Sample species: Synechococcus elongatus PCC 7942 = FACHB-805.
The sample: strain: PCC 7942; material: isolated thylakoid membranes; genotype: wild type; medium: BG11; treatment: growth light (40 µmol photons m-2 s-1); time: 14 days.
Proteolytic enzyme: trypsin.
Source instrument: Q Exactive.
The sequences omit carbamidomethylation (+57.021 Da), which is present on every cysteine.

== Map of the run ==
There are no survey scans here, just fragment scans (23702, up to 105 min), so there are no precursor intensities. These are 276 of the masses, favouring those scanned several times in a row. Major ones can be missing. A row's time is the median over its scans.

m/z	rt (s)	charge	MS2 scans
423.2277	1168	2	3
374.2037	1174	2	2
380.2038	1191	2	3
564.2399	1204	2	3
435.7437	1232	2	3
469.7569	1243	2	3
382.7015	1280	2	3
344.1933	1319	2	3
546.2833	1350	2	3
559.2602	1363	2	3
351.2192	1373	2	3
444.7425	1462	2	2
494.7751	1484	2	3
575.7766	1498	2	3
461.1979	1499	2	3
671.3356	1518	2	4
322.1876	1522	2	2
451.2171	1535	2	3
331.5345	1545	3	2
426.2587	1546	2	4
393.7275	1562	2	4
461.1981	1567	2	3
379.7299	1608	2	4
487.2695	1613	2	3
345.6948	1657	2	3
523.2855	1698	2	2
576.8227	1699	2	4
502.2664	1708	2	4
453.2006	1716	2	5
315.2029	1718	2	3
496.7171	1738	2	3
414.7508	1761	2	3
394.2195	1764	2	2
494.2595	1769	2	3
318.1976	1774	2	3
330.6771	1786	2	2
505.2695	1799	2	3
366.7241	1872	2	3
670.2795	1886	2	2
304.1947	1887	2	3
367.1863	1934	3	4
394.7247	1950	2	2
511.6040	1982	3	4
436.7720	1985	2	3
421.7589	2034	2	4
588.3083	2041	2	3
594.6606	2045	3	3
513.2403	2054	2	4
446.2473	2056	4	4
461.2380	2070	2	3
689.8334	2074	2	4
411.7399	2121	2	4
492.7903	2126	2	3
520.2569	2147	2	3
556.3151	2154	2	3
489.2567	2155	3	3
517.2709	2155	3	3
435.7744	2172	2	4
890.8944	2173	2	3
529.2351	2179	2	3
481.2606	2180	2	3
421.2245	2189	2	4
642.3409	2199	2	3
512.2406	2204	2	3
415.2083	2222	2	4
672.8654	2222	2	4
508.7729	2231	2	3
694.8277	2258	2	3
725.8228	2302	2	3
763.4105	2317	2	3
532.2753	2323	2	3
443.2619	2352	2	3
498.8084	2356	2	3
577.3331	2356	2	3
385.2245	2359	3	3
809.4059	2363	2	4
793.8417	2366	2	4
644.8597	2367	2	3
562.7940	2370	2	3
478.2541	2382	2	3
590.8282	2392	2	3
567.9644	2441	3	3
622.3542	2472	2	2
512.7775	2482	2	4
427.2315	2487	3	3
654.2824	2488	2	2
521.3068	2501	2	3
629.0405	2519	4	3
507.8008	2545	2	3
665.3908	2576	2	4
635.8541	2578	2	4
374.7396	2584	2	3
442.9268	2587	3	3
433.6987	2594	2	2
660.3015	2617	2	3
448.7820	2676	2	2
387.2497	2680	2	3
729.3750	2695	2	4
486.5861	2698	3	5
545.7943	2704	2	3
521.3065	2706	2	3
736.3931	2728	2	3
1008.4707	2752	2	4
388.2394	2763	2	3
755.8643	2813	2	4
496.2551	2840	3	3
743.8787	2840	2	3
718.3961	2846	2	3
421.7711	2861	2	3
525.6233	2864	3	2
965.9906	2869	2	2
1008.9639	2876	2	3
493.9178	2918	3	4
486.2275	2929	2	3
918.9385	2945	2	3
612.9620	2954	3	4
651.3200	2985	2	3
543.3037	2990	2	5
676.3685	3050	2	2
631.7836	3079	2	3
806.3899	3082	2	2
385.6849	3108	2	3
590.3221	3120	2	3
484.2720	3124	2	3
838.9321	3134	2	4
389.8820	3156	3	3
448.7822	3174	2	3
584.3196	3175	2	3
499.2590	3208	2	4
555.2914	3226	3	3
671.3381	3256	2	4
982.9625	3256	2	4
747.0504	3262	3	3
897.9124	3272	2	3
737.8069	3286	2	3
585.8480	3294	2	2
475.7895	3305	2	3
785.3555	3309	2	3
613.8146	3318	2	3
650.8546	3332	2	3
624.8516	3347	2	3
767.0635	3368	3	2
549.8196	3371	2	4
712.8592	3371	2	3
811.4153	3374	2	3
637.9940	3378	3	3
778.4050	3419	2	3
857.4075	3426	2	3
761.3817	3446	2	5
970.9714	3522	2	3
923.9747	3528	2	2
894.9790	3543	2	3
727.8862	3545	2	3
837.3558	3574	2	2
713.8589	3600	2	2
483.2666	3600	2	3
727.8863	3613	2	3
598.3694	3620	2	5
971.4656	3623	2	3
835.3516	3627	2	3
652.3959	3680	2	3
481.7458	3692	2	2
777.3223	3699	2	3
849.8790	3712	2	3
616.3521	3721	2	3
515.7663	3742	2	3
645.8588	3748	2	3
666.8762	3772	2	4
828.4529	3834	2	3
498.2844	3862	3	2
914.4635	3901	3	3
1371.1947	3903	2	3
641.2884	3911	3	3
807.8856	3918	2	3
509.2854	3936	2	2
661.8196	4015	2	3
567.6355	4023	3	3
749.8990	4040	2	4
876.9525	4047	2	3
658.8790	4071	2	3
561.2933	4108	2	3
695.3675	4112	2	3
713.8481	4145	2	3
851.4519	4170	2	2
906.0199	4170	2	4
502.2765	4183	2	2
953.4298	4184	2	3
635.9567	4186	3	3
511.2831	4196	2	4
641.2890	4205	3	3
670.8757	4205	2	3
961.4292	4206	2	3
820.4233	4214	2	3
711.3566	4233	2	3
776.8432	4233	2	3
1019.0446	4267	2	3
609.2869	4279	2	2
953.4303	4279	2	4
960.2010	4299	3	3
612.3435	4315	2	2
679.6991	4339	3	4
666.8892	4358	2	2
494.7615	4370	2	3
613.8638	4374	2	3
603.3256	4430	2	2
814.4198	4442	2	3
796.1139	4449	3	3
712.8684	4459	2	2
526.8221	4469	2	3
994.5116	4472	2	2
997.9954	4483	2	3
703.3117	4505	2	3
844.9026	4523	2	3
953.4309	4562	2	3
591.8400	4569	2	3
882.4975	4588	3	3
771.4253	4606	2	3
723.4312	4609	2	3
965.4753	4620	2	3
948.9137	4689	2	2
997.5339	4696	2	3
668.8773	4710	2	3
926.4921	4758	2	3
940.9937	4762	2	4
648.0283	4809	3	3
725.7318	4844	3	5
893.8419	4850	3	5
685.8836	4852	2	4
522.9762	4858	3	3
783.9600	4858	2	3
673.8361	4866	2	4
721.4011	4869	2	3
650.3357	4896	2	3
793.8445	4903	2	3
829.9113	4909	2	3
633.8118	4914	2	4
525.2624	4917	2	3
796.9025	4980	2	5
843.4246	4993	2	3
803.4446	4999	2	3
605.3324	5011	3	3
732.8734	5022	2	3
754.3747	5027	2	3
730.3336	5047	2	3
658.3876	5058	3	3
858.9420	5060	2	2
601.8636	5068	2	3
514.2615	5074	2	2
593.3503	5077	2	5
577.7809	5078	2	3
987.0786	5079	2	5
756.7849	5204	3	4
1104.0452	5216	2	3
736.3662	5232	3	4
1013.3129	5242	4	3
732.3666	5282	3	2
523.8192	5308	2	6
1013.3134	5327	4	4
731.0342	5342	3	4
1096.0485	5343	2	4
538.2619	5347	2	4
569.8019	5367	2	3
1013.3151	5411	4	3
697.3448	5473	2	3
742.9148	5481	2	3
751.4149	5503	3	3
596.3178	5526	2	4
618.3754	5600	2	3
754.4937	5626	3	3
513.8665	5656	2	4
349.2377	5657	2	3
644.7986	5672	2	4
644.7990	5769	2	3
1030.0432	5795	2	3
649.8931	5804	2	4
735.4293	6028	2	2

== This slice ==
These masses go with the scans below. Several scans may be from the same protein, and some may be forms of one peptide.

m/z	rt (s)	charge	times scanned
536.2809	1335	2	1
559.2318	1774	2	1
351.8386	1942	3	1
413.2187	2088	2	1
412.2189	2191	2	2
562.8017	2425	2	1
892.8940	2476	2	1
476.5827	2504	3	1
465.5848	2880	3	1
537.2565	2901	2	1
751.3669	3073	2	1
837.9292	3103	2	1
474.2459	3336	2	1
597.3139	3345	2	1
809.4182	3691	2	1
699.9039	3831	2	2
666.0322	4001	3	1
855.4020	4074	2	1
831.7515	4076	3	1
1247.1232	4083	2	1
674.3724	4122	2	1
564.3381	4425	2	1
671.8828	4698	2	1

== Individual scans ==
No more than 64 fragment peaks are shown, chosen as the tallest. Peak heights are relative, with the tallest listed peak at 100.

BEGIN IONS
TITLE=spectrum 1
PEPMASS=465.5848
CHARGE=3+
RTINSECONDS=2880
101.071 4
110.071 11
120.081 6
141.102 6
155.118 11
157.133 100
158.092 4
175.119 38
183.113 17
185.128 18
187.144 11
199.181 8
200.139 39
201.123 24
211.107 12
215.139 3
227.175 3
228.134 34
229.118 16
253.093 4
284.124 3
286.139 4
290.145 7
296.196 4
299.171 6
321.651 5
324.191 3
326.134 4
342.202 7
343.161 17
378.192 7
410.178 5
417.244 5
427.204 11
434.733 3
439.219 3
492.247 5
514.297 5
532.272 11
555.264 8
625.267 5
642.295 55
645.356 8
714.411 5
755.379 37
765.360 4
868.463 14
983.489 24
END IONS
What it could be: {"ALNLDILSQHDR": "99%"}
Source protein: Catalase-peroxidase (katG, Q31MN3)
Peak identities: a2 157.13; y5 642.30; int(LN-CO) 200.14; y1 175.12; y6 755.38; int(LN) 228.13; y8 983.49; int(LS) 201.12; b2 185.13; int(LS-H2O) 183.11; int(NLD) 343.16; int(LD) 229.12; y7 868.46; imm(H) 110.07; y3 427.20; y4 555.26; int(IL-CO) 199.18; y6^2+ 378.19; int(LDI) 342.20; y2 290.15; b3 299.17; y3-NH3 410.18; y5-NH3 625.27; y8^2+ 492.25; y5^2+ 321.65; imm(Q) 101.07; y1-NH3 158.09; int(HD) 253.09; int(IL) 227.18; y7^2+ 434.73

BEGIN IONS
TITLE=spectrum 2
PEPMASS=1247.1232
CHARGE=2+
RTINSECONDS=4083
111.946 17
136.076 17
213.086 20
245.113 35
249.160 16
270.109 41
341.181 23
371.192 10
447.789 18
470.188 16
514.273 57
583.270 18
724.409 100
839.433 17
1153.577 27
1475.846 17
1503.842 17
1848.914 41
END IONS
What it could be: {"YIGPDVPQEDLIWQDPIPAGNR": "60%"}
Source protein: Catalase-peroxidase (katG, Q31MN3), if the peptide is right
Peak identities: y7 724.41; y5 514.27; int(GPD) 270.11; y16 1848.91; y10 1153.58; int(PD) 213.09; int(PQEDL) 583.27; imm(Y) 136.08; y8 839.43; int(PQED) 470.19; a2 249.16

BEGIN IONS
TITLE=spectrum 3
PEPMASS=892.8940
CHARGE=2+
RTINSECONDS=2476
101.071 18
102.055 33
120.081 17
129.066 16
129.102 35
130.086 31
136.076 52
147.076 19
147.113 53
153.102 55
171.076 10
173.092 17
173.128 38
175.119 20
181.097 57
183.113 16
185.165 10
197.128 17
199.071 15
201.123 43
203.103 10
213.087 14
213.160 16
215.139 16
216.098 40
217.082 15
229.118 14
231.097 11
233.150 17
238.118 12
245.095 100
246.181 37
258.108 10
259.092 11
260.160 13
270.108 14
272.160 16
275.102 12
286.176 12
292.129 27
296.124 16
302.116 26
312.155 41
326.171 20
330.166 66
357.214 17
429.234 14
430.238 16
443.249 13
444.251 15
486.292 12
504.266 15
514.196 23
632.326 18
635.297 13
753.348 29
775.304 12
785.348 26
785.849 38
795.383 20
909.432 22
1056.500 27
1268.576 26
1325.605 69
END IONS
What it could be: {"TNPM[Oxidation]GPDFNYQEEVK": "99%"}
Source protein: Catalase-peroxidase (katG, Q31MN3)
Peak identities: y11 1325.61; y1 147.11; imm(Y) 136.08; b2 216.10; y13^2+ isotope 785.85; y2 246.18; y1-H2O 129.10; imm(E) 102.06; y1-NH3 130.09; y13-CH4SO^2+ 753.35; y8 1056.50; int(PM[Oxidation]G) 302.12; y10 1268.58; y13^2+ 785.35; int(PM[Oxidation]GPD) 514.20; y7 909.43; y6 795.38; y5 632.33; imm(Q) 101.07; imm(F) 120.08; y3-H2O 357.21; b3-NH3 296.12; b2-NH3 199.07; y4 504.27; int(GPD) 270.11

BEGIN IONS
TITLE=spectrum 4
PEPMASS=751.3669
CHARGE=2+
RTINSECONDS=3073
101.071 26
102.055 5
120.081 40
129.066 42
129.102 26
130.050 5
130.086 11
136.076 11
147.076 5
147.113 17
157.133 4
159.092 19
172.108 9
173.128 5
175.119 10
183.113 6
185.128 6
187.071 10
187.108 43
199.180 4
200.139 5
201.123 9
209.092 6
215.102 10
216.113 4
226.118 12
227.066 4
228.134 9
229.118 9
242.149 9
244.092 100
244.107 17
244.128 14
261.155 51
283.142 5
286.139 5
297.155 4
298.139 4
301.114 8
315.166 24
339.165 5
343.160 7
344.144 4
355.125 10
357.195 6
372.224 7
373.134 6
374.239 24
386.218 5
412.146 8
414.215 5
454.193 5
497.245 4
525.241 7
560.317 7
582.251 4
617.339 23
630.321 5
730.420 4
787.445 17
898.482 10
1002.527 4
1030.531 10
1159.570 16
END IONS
What it could be: {"GADVEDQGLGWINK": "99%"}
Source protein: Catalase-peroxidase (katG, Q31MN3)
Peak identities: b3 244.09; y2 261.16; int(DV-CO) 187.11; b2 129.07; y1-H2O 129.10; a2 101.07; y3 374.24; a4 315.17; y5 617.34; imm(W) 159.09; int(GW) 244.11; y1 147.11; y7 787.45; y10 1159.57; y2-NH3 244.13; y1-NH3 130.09; int(DV) 215.10; y9 1030.53; int(EDQ-H2O) 355.13; y8-NH3 898.48; int(AD) 187.07; int(VE) 229.12; int(IN) 228.13; int(VE-CO) 201.12; int(DQG) 301.11; b4 343.16; y4 560.32; int(EDQ) 373.13; int(WIN) 414.22; int(ADV) 286.14; b5-H2O 454.19; int(IN-CO) 200.14; imm(E) 102.06; int(DVE) 344.14; y6 730.42; int(GW-CO) 216.11

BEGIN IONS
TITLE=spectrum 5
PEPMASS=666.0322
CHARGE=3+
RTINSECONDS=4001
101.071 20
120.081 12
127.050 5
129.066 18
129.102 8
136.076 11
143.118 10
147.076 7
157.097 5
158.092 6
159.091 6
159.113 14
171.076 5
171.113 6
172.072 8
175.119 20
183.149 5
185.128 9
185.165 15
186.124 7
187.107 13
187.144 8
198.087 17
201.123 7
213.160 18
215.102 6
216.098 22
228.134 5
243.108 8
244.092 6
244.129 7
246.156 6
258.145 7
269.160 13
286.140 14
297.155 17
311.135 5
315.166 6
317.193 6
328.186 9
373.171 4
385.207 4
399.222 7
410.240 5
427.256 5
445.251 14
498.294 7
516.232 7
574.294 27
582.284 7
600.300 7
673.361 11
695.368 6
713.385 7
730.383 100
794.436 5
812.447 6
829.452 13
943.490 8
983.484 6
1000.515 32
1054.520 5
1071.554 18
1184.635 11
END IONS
What it could be: {"GASVADVIVLAGNVGVEQAAR": "99%"}
Source protein: Catalase-peroxidase (katG, Q31MN3)
Peak identities: y7 730.38; y10 1000.52; y5 574.29; b3 216.10; y1 175.12; a2 101.07; b2 129.07; y11 1071.55; int(VI) 213.16; b3-H2O 198.09; b4-H2O 297.16; int(VI-CO) 185.17; int(SV-CO) 159.11; int(VAD) 286.14; y4 445.25; y8 829.45; int(SV) 187.11; y6 673.36; y12 1184.64; int(VA-CO) 143.12; int(LA) 185.13; int(DVI) 328.19; int(VG-CO) 129.10; y9 943.49; int(AGN) 243.11; int(GN) 172.07; int(ADVI) 399.22; b7-H2O 582.28; b7 600.30; b8 713.39; int(ASV) 258.15; b9 812.45; int(VA) 171.11; y10-NH3 983.48; y1-NH3 158.09; b8-H2O 695.37; b4 315.17; y3 317.19; y2 246.16; int(DV) 215.10; y11-NH3 1054.52; int(VG) 157.10; b9-H2O 794.44; int(DVIV) 427.26; int(VADV) 385.21; int(SVAD) 373.17

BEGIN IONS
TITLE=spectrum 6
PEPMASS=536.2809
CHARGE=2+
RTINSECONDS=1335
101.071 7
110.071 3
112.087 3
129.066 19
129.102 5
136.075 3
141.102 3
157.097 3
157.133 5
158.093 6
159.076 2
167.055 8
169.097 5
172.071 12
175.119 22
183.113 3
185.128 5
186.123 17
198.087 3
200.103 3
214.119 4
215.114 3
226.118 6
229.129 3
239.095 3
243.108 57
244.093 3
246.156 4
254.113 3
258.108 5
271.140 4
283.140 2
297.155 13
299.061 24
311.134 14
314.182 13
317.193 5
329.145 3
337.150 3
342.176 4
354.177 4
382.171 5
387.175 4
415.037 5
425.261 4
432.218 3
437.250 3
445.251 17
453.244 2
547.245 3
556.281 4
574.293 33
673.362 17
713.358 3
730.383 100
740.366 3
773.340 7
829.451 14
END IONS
Relative to scan 5, this peptide measures about 924.53 Da lighter. Recurring here: that scan's y1, y2, y3, y4, y5, y6, y7 and y8.
What it could be: {"AGNVGVEQAAR": "99%"}
Source protein: Catalase-peroxidase (katG, Q31MN3)
Peak identities: y7 730.38; b3 243.11; y5 574.29; y1 175.12; b2 129.07; int(NV-CO) 186.12; y6 673.36; y4 445.25; y8 829.45; int(EQA-H2O) 311.13; a4 314.18; int(GN) 172.07; a2 101.07; y1-NH3 158.09; int(VG-CO) 129.10; b5-NH3 382.17; int(EQ) 258.11; y3 317.19; int(NV) 214.12; b4 342.18; y5-H2O 556.28; int(GNV) 271.14; y2 246.16; y7-NH3 713.36; int(VG) 157.10; imm(R-NH3) 112.09; int(EQA) 329.15; y2-NH3 229.13; a3 215.11; int(QA) 200.10

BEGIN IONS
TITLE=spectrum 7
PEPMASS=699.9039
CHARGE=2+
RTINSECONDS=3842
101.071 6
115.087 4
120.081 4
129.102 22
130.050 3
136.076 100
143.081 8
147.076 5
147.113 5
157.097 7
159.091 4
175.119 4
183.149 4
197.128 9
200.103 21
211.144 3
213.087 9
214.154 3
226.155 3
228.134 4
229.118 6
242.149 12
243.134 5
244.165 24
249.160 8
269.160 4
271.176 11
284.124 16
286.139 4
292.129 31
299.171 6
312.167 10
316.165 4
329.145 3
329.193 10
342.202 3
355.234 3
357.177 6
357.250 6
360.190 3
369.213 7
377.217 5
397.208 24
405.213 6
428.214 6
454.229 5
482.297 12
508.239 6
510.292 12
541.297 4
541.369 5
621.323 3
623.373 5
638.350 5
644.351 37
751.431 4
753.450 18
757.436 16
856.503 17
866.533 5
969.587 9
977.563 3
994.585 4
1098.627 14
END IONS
What it could be: {"AAGVEIVLPFAPGR as its M+2 isotope": "99%"}
Source protein: Catalase-peroxidase (katG, Q31MN3)
Peak identities: y6 644.35; b3 200.10; b8 753.45; y8 856.50; y7 757.44; y10 1098.63; a4 271.18; y3 329.19; y3-NH3 312.17; y9 969.59; b2 143.08; int(AGVE) 357.18; b4 299.17; b5 428.21; y1 175.12; int(AGV) 228.13; imm(F) 120.08; int(GVE) 286.14; b6 541.30; int(PFA) 316.17; a2 115.09; int(VEI) 342.20

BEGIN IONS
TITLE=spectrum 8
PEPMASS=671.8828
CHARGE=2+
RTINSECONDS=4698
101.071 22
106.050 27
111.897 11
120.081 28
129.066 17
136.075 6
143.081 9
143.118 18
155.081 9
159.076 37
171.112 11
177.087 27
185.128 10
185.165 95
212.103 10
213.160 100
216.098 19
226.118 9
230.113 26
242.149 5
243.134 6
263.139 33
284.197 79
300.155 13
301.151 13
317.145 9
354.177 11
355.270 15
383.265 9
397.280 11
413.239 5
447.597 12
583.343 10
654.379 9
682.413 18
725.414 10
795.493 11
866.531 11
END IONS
What it could be: {"VLAVLEGIAAATGAS": "99%"}
Source protein: Catalase-peroxidase (katG, Q31MN3)
Peak identities: b2 213.16; a2 185.17; b3 284.20; y2-H2O 159.08; y2 177.09; y1 106.05; int(ATG) 230.11; int(GA-CO) 101.07; y3-H2O 216.10; b7 682.41; int(AV-CO) 143.12; int(GA) 129.07; a4 355.27; int(AATG) 301.15; int(LEG) 300.16; b9 866.53; int(LAVL) 397.28; b8 795.49; int(AV) 171.11; int(LA) 185.13; int(ATG-H2O) 212.10; b4 383.27; int(AA) 143.08; y4-H2O 317.15; int(LE) 243.13; int(AVLE) 413.24; int(GIA) 242.15

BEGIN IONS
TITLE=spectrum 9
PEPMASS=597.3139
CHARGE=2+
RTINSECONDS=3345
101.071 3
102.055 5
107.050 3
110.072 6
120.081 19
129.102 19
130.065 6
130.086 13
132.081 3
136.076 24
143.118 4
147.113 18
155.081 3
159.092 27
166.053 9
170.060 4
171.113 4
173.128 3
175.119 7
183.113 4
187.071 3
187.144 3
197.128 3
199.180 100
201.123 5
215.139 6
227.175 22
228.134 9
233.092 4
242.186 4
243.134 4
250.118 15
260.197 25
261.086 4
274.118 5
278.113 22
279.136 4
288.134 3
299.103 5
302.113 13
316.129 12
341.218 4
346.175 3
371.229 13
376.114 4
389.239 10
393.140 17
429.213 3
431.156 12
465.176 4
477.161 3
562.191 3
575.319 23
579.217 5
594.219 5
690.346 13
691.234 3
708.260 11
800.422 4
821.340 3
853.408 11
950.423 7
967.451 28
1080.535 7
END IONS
What it could be: {"LLNYDWELK": "99%"}
Source protein: Catalase-peroxidase (katG, Q31MN3)
Peak identities: a2 199.18; y7 967.45; imm(W) 159.09; y2 260.20; imm(Y) 136.08; y4 575.32; int(NY) 278.11; b2 227.18; y1-H2O 129.10; y1 147.11; int(NYD) 393.14; int(NY-CO) 250.12; int(DW) 302.11; y1-NH3 130.09; y5 690.35; y3-H2O 371.23; int(DWE) 431.16; int(WE) 316.13; y6 853.41; y3 389.24; int(LN) 228.13; y7-NH3 950.42; y8 1080.54; int(EL-CO) 215.14; int(NYDW) 579.22; int(DW-CO) 274.12; int(YDWE) 594.22; imm(E) 102.06; b3 341.22; int(YDW) 465.18; int(EL) 243.13; y2-H2O 242.19; int(WEL) 429.21; int(WE-CO) 288.13

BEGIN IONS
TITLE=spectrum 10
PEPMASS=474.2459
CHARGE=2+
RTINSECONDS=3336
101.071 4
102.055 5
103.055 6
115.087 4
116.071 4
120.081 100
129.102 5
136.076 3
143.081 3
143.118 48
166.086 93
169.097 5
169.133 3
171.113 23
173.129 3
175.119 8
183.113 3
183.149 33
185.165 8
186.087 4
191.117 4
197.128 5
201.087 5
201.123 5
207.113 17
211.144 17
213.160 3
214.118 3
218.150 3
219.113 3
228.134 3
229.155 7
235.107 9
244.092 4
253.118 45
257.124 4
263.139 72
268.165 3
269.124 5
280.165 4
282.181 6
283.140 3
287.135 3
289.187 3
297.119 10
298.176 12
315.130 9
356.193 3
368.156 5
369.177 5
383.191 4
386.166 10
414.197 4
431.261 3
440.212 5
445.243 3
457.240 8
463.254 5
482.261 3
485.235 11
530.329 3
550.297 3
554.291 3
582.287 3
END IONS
What it could be: {"AVEGGAPISF": "99%"}
Source protein: Uncharacterized protein (Synpcc7942_0862, Q31PX7)
Peak identities: imm(F) 120.08; y1 166.09; a2 143.12; y2 253.12; int(PI-CO) 183.15; b2 171.11; int(PI) 211.14; int(PIS) 298.18; b6 485.24; y2-H2O 235.11; int(EGGA) 315.13; a6 457.24; int(API) 282.18; imm(E) 102.06; y4 463.25; int(IS) 201.12; int(AP) 169.10; int(PIS-H2O) 280.17; b5 414.20; int(GGA) 186.09; int(EGG) 244.09; int(IS-H2O) 183.11; b7 582.29; int(IS-CO) 173.13; int(GGAP) 283.14; a7 554.29; y4-H2O 445.24

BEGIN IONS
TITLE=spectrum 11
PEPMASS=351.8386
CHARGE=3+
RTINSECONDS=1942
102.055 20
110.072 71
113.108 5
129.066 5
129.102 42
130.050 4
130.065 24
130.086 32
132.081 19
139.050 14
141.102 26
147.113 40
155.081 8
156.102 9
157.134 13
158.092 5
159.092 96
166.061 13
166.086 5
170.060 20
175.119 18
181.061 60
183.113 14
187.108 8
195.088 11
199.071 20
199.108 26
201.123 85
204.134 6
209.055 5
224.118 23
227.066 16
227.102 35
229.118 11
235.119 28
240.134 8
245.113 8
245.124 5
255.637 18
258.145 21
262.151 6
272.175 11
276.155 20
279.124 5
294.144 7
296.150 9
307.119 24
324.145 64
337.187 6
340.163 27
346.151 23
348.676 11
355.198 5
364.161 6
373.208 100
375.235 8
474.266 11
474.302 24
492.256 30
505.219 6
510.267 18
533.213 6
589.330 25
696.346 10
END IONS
What it could be: {"EDIWHPEK": "99%"}
Source protein: Catalase-peroxidase (katG, Q31MN3)
Peak identities: y3 373.21; imm(W) 159.09; imm(H) 110.07; y1-H2O 129.10; y1 147.11; y1-NH3 130.09; y4-H2O 492.26; y5-NH3^2+ 340.16; int(HPE-H2O) 346.15; y2-H2O 258.15; a1 102.06; y2 276.16; y4^2+ 255.64; y4 510.27; b2-H2O 227.07; y5^2+ 348.68; y5 696.35; y3^2+ 187.11; int(HPE) 364.16; y3-H2O 355.20

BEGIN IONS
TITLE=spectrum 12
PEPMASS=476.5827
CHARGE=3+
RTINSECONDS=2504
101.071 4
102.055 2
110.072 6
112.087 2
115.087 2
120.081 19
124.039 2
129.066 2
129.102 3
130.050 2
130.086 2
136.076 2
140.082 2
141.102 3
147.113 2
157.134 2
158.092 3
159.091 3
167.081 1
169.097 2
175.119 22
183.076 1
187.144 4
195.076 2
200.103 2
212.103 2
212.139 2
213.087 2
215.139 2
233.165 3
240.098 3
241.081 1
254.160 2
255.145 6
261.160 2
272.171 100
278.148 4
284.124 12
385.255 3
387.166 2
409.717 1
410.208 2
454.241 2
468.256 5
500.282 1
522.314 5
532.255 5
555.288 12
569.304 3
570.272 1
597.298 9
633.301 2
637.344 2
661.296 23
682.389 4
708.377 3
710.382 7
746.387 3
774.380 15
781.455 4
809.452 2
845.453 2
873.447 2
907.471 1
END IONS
What it could be: {"M[Oxidation]RIDELVPADPR": "99%"}
Source protein: Uncharacterized protein (Synpcc7942_0862, Q31PX7)
Peak identities: y2 272.17; b5 661.30; y1 175.12; b6 774.38; y5 555.29; int(PAD) 284.12; b5-CH4SO 597.30; b6-CH4SO 710.38; y2-NH3 255.15; b4 532.26; b4-CH4SO 468.26; y5^2+ 278.15; a6 746.39; int(PA-CO) 141.10; y1-NH3 158.09; y2-H2O 254.16; int(PA) 169.10; imm(E) 102.06; b7 873.45; b7-CH4SO 809.45; imm(R-NH3) 112.09; a7 845.45; a5 633.30; int(DP) 213.09; b10-NH3^2+ 570.27

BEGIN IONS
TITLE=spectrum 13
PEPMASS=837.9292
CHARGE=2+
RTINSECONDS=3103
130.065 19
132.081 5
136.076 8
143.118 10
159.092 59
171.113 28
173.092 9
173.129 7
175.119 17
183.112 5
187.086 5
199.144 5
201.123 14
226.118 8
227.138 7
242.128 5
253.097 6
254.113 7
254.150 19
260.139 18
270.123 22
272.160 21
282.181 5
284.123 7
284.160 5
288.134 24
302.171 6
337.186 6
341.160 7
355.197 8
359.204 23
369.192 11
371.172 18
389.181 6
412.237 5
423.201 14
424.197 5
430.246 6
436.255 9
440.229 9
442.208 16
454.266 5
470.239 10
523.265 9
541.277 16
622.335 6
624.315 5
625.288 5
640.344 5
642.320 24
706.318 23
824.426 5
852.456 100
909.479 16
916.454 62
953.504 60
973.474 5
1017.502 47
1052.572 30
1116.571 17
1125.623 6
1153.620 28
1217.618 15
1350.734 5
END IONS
What it could be: {"VATWTVTPLPADM[Oxidation]TR": "99%"}
Source protein: Uncharacterized protein (Synpcc7942_0862, Q31PX7)
Peak identities: y8-CH4SO 852.46; y8 916.45; y9-CH4SO 953.50; imm(W) 159.09; y9 1017.50; y10-CH4SO 1052.57; b2 171.11; y11-CH4SO 1153.62; y6-CH4SO 642.32; y3-CH4SO 359.20; y6 706.32; b3 272.16; b3-H2O 254.15; int(TWT-H2O) 371.17; y1 175.12; y10 1116.57; b5-H2O 541.28; y11 1217.62; y3 423.20; a2 143.12; b4-H2O 440.23; int(PAD) 284.12; int(TVT) 302.17; int(TWT) 389.18; b6-H2O 640.34; int(LPA) 282.18; int(TVT-H2O) 284.16

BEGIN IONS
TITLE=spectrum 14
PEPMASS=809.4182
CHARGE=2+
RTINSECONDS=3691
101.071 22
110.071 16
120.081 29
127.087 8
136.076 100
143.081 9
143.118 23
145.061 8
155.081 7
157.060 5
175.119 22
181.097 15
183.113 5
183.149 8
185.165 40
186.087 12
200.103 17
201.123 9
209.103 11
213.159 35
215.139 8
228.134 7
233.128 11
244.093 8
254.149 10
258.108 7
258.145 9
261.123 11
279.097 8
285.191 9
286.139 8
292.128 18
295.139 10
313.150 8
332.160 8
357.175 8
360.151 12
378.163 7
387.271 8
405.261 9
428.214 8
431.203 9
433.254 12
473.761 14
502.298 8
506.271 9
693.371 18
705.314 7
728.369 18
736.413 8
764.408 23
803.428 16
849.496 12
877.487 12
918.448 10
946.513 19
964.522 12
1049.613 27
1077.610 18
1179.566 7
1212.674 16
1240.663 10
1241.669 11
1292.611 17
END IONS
What it could be: {"RYLPYALSLYQGSS": "99%"}
Source protein: Uncharacterized protein (Synpcc7942_0862, Q31PX7)
Peak identities: imm(Y) 136.08; a9 1049.61; b6 764.41; imm(Q) 101.07; b8-H2O 946.51; b9 1077.61; b5 693.37; a10 1212.67; b8-H2O^2+ 473.76; y4-H2O 360.15; a7 849.50; b7 877.49; b3 433.25; b8 964.52; b10 isotope 1241.67; b10 1240.66; a3 405.26; a6 736.41; int(PYA) 332.16; y4 378.16

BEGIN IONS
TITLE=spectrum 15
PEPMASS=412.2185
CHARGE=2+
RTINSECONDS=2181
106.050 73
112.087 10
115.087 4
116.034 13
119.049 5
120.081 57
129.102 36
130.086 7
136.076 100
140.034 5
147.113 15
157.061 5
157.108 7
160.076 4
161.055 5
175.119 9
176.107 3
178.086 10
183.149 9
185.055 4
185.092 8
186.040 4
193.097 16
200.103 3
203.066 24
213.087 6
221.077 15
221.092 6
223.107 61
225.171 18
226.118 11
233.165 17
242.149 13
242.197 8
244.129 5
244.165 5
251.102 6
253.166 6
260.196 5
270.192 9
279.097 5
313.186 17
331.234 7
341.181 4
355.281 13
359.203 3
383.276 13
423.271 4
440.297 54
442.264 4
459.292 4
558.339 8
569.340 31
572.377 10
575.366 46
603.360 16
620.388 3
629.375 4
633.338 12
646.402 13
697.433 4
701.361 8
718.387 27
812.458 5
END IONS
What it could be: {"RLLGYDS": "99%"}
Source protein: Uncharacterized protein (Synpcc7942_0862, Q31PX7)
Peak identities: imm(Y) 136.08; y1 106.05; b4 440.30; a5 575.37; b6 718.39; y2-H2O 203.07; b5 603.36; y2 221.08; b3 383.28; a3 355.28; imm(R-NH3) 112.09; b2 270.19; b6-NH3 701.36; a2 242.20; b2-NH3 253.17; b4-NH3 423.27

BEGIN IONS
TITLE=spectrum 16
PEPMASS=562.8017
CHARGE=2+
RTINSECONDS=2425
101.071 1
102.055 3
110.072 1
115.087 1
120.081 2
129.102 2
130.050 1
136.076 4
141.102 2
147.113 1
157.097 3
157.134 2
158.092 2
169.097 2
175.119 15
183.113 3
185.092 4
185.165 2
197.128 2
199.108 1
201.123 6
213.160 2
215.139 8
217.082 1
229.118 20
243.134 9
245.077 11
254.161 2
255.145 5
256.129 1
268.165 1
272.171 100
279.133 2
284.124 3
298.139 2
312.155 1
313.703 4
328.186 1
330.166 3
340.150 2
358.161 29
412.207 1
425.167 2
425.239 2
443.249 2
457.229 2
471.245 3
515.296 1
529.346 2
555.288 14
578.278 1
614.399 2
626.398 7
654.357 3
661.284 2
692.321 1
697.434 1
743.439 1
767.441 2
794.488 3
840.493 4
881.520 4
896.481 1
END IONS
Against scan 12, this peptide measures about 303.14 Da lighter. Shared peaks include scan 12's y1, y2 and y5. Moved by the same mass: scan 12's b4 to 229.12 (b2 here), b5 to 358.16 (b3 here), b6 to 471.25 (b4 here).
What it could be: {"IDELVPADPR": "99%"}
Source protein: Uncharacterized protein (Synpcc7942_0862, Q31PX7)
Peak identities: y2 272.17; b3 358.16; b2 229.12; y1 175.12; y5 555.29; int(DE) 245.08; int(EL) 243.13; int(EL-CO) 215.14; a2 201.12; y2-NH3 255.15; y6 654.36; b4 471.25; imm(E) 102.06; int(PAD) 284.12; a3 330.17; int(DELV) 457.23; int(LV-CO) 185.17; int(LV) 213.16; int(PA-CO) 141.10; y7 767.44; int(VP) 197.13; y2-H2O 254.16; b3-H2O 340.15; int(PA) 169.10; a4 443.25; y1-NH3 158.09; y8 896.48; int(DE-CO) 217.08; int(VPA) 268.17

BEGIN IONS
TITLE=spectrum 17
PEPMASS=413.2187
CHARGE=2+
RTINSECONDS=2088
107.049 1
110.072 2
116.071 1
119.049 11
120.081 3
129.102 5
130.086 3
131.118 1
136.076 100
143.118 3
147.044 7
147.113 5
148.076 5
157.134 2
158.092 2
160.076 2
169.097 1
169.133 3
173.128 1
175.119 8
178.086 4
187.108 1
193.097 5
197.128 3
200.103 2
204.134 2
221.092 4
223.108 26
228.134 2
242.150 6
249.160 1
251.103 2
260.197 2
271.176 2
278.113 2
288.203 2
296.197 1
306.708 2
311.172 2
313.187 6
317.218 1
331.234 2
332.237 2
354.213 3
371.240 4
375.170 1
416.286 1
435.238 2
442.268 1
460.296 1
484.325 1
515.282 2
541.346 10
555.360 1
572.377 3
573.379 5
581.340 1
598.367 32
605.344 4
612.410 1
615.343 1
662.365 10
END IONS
What it could be: {"YGGLM[Oxidation]IR": "90%"}
Source protein: Catalase-peroxidase (katG, Q31MN3)
Peak identities: imm(Y) 136.08; y6-CH4SO 598.37; y6 662.37; y5-CH4SO 541.35; y1 175.12; a2 193.10; b2 221.09; y5 605.34; y3-CH4SO 371.24; y2 288.20; y2-NH3 271.18; b3 278.11; y3 435.24; int(GGL) 228.13; y1-NH3 158.09; y4-CH4SO 484.33; int(GGLM[Oxidation]) 375.17

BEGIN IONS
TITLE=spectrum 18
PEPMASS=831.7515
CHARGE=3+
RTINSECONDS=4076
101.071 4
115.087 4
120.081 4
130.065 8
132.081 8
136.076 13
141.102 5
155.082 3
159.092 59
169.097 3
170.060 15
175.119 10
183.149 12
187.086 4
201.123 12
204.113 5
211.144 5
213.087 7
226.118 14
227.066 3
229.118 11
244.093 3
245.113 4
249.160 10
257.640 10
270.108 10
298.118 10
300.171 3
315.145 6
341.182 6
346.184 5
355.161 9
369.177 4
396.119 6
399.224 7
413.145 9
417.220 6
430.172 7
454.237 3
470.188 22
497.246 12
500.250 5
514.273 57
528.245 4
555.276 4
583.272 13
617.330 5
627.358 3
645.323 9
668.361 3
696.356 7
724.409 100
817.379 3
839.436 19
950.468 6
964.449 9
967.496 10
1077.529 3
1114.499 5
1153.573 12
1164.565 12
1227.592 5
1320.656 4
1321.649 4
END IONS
What it could be: {"YIGPDVPQEDLIWQDPIPAGNR": "99%"}
Source protein: Catalase-peroxidase (katG, Q31MN3)
Peak identities: y7 724.41; imm(W) 159.09; y5 514.27; int(PQED) 470.19; y8 839.44; int(PQ) 226.12; int(PQEDL) 583.27; imm(Y) 136.08; int(DL-CO) 201.12; int(PI-CO) 183.15; y10 1153.57; y5-NH3 497.25; int(DL) 229.12; int(GPD) 270.11; y1 175.12; a2 249.16; y9 967.50; y5^2+ 257.64; int(PQE) 355.16; b6 645.32; int(PD) 213.09; int(PQEDLI) 696.36; int(WQD) 430.17; y9-NH3 950.47; int(WQ) 315.15; y4 417.22; a6 617.33; int(PI) 211.14; b10 1114.50; b11 1227.59; int(PA-CO) 141.10; y3 346.18; b5-H2O 528.25; imm(Q) 101.07; int(GPDV) 369.18; int(QD) 244.09; int(GP) 155.08; int(PA) 169.10; int(IW) 300.17; y6 627.36

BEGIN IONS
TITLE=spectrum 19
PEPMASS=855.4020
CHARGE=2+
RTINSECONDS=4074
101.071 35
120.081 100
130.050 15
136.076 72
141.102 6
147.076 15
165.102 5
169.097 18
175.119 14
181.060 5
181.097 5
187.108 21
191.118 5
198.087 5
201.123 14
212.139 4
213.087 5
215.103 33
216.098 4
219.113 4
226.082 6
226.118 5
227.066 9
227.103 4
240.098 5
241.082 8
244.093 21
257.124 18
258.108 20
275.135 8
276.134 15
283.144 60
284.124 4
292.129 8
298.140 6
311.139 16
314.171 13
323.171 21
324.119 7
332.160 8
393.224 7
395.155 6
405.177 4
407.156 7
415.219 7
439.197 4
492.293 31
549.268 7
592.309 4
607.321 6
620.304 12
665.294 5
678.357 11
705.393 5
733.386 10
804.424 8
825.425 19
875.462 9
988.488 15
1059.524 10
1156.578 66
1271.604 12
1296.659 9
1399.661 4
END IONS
What it could be: {"FYQDPAYFADVFAR": "99%"}
Source protein: Catalase-peroxidase (katG, Q31MN3)
Peak identities: imm(F) 120.08; imm(Y) 136.08; y10 1156.58; a2 283.14; imm(Q) 101.07; int(DV) 215.10; y4 492.29; int(QD) 244.09; int(DV-CO) 187.11; y7 825.43; int(PA) 169.10; b2 311.14; y8 988.49; y1 175.12; y11 1271.60; y6 678.36; y9 1059.52; int(PAY) 332.16; int(YQ) 292.13; int(YQD) 407.16; y3 393.22; int(PA-CO) 141.10; y5 607.32; int(DP) 213.09; int(PAYFAD) 665.29; int(FA-CO) 191.12; int(DPA) 284.12; b3 439.20; y12 1399.66; int(QD-CO) 216.10; int(FA) 219.11

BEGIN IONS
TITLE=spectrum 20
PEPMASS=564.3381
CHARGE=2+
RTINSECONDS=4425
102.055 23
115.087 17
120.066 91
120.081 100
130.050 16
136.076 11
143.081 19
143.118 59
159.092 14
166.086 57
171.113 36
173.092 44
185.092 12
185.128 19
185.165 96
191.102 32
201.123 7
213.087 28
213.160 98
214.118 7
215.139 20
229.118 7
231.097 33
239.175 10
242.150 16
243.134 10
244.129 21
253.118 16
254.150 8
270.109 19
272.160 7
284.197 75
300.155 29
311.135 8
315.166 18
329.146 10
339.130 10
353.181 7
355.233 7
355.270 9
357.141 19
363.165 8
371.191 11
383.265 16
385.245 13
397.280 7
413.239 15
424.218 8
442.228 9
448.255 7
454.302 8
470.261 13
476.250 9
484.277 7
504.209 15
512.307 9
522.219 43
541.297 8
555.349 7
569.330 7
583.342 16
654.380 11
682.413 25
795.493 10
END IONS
Compared with scan 8, this peptide measures about 215.09 Da lighter. The peaks in common include that scan's b2, b3, b4, b7 and b8.
What it could be: {"VLAVLEGIAAAT": "99%"}
Source protein: Catalase-peroxidase (katG, Q31MN3)
Peak identities: b2 213.16; a2 185.17; y1 120.07; b3 284.20; y2-H2O 173.09; y2 191.10; int(LEG) 300.16; b7 682.41; y1-H2O 102.06; y3-H2O 244.13; y4-H2O 315.17; int(GIA) 242.15; b4 383.27; int(AVLE) 413.24; int(EGIA) 371.19; b8 795.49; a4 355.27; int(LAVL) 397.28; int(AAA) 214.12

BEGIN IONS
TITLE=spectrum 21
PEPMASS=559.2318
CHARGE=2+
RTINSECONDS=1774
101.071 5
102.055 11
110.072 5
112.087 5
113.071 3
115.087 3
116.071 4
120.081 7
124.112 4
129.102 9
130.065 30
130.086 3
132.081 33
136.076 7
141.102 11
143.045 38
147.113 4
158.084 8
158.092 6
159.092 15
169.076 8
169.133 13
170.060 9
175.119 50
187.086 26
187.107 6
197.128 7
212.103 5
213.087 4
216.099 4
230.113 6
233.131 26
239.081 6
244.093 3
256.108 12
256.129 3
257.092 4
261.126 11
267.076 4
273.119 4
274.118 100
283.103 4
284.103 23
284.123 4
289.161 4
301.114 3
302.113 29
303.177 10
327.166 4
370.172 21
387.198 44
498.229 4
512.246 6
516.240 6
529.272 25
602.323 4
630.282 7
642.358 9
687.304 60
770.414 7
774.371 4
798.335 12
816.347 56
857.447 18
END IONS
What it could be: {"DWEGNEPDR": "99%"}
Source protein: Catalase-peroxidase (katG, Q31MN3)
Peak identities: a2 274.12; y6 687.30; y7 816.35; y1 175.12; y3 387.20; b2 302.11; b2-H2O 284.10; y3-NH3 370.17; imm(W) 159.09; y7-H2O 798.34; imm(E) 102.06; y5 630.28; y1-NH3 158.09; y4 516.24; imm(R-NH3) 112.09; int(EGN-H2O) 283.10; int(PD) 213.09; y2-NH3 273.12; int(NE-CO) 216.10; y4-H2O 498.23; int(EGN) 301.11; int(NE) 244.09

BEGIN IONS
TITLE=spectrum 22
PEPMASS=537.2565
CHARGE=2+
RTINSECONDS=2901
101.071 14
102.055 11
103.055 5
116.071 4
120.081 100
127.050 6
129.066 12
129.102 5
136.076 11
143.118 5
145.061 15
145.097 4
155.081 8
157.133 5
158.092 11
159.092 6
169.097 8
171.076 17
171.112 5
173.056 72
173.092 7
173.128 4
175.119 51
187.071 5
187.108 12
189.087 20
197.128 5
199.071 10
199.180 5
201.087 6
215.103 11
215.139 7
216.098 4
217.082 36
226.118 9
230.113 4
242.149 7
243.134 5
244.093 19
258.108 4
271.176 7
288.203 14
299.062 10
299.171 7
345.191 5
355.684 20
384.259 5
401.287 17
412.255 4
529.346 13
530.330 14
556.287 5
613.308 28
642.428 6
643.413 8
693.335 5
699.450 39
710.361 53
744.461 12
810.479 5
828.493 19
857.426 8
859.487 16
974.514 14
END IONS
What it could be: {"TDFPGAFYR": "99%"}
Source protein: Uncharacterized protein (Synpcc7942_0862, Q31PX7)
Peak identities: imm(F) 120.08; y6 710.36; y1 175.12; b2 217.08; y5 613.31; a2 189.09; y6^2+ 355.68; int(GA-CO) 101.07; int(GA) 129.07; imm(Y) 136.08; y1-NH3 158.09; b2-H2O 199.07; int(PGA) 226.12; y7 857.43; int(PG) 155.08; y6-NH3 693.34; y4 556.29

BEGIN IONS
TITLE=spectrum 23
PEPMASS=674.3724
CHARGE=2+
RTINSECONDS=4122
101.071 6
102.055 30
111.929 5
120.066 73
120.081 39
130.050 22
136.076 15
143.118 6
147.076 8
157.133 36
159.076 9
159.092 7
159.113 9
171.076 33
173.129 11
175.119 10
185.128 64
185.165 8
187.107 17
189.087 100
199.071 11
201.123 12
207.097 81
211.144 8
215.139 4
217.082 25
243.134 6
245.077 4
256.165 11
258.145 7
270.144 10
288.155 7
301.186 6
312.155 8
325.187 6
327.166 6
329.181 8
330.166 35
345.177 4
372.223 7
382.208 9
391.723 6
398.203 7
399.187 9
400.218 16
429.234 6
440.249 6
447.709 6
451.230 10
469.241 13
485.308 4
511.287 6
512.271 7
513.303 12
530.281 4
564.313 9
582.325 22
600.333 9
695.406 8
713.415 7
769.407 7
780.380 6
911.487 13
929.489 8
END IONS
What it could be: {"IAASGLSISELVST": "99%"}
Source protein: Catalase-peroxidase (katG, Q31MN3)
Peak identities: y2-H2O 189.09; y2 207.10; y1 120.07; b2 185.13; a2 157.13; int(ISE) 330.17; y1-H2O 102.06; int(SE) 217.08; b7-H2O 582.33; int(VS) 187.11; b5 400.22; b10-H2O 911.49; b6 513.30; int(LS) 201.12; b3 256.17; int(LS-CO) 173.13; int(SE-H2O) 199.07; int(VS-CO) 159.11; b5-H2O 382.21; int(AS) 159.08; b7 600.33; int(ASGL) 329.18; b8-H2O 695.41; b10 929.49; int(ISE-H2O) 312.16; a5 372.22; y3-H2O 288.16; b8 713.42; int(SGL) 258.15; int(SELV) 429.23; int(EL) 243.13; b4-H2O 325.19; int(SGLS) 345.18; a6 485.31; y5-H2O 530.28; int(EL-CO) 215.14

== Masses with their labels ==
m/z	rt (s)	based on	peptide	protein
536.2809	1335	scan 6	AGNVGVEQAAR	katG
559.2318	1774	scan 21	DWEGNEPDR	katG
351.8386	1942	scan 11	EDIWHPEK	katG
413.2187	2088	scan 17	YGGLM[Oxidation]IR	katG
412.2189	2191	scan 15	RLLGYDS	Uncharacterized protein (Q31PX7)
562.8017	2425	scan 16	IDELVPADPR	Uncharacterized protein (Q31PX7)
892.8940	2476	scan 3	TNPM[Oxidation]GPDFNYQEEVK	katG
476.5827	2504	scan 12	M[Oxidation]RIDELVPADPR	Uncharacterized protein (Q31PX7)
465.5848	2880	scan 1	ALNLDILSQHDR	katG
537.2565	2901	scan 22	TDFPGAFYR	Uncharacterized protein (Q31PX7)
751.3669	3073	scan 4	GADVEDQGLGWINK	katG
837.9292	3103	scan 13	VATWTVTPLPADM[Oxidation]TR	Uncharacterized protein (Q31PX7)
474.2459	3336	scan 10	AVEGGAPISF	Uncharacterized protein (Q31PX7)
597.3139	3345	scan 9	LLNYDWELK	katG
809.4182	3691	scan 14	RYLPYALSLYQGSS	Uncharacterized protein (Q31PX7)
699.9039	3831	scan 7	AAGVEIVLPFAPGR as its M+2 isotope	katG
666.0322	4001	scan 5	GASVADVIVLAGNVGVEQAAR	katG
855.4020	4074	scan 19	FYQDPAYFADVFAR	katG
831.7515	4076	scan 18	YIGPDVPQEDLIWQDPIPAGNR	katG
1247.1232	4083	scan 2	YIGPDVPQEDLIWQDPIPAGNR (uncertain)	katG, if the peptide is right
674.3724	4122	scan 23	IAASGLSISELVST	katG
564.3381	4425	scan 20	VLAVLEGIAAAT	katG
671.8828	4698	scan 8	VLAVLEGIAAATGAS	katG

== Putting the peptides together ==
- Scans 1, 3, 4, 5, 6, 7, 8, 9, 11, 17, 18, 19, 20, 21 and 23: 15 peptides of Catalase-peroxidase (katG, Q31MN3). These scans cover residues 29-40, 42-56, 85-91, 175-182, 283-296, 329-337, 391-404, 420-441, 452-465, 494-502 and 506-552 of its 720 residues. Scan 2 may belong here too.
- Scans 10, 12, 13, 14, 15, 16 and 22: 7 peptides of Uncharacterized protein (Synpcc7942_0862, Q31PX7). These scans cover residues 1-12, 28-41, 47-71 and 110-125 of its 125 residues.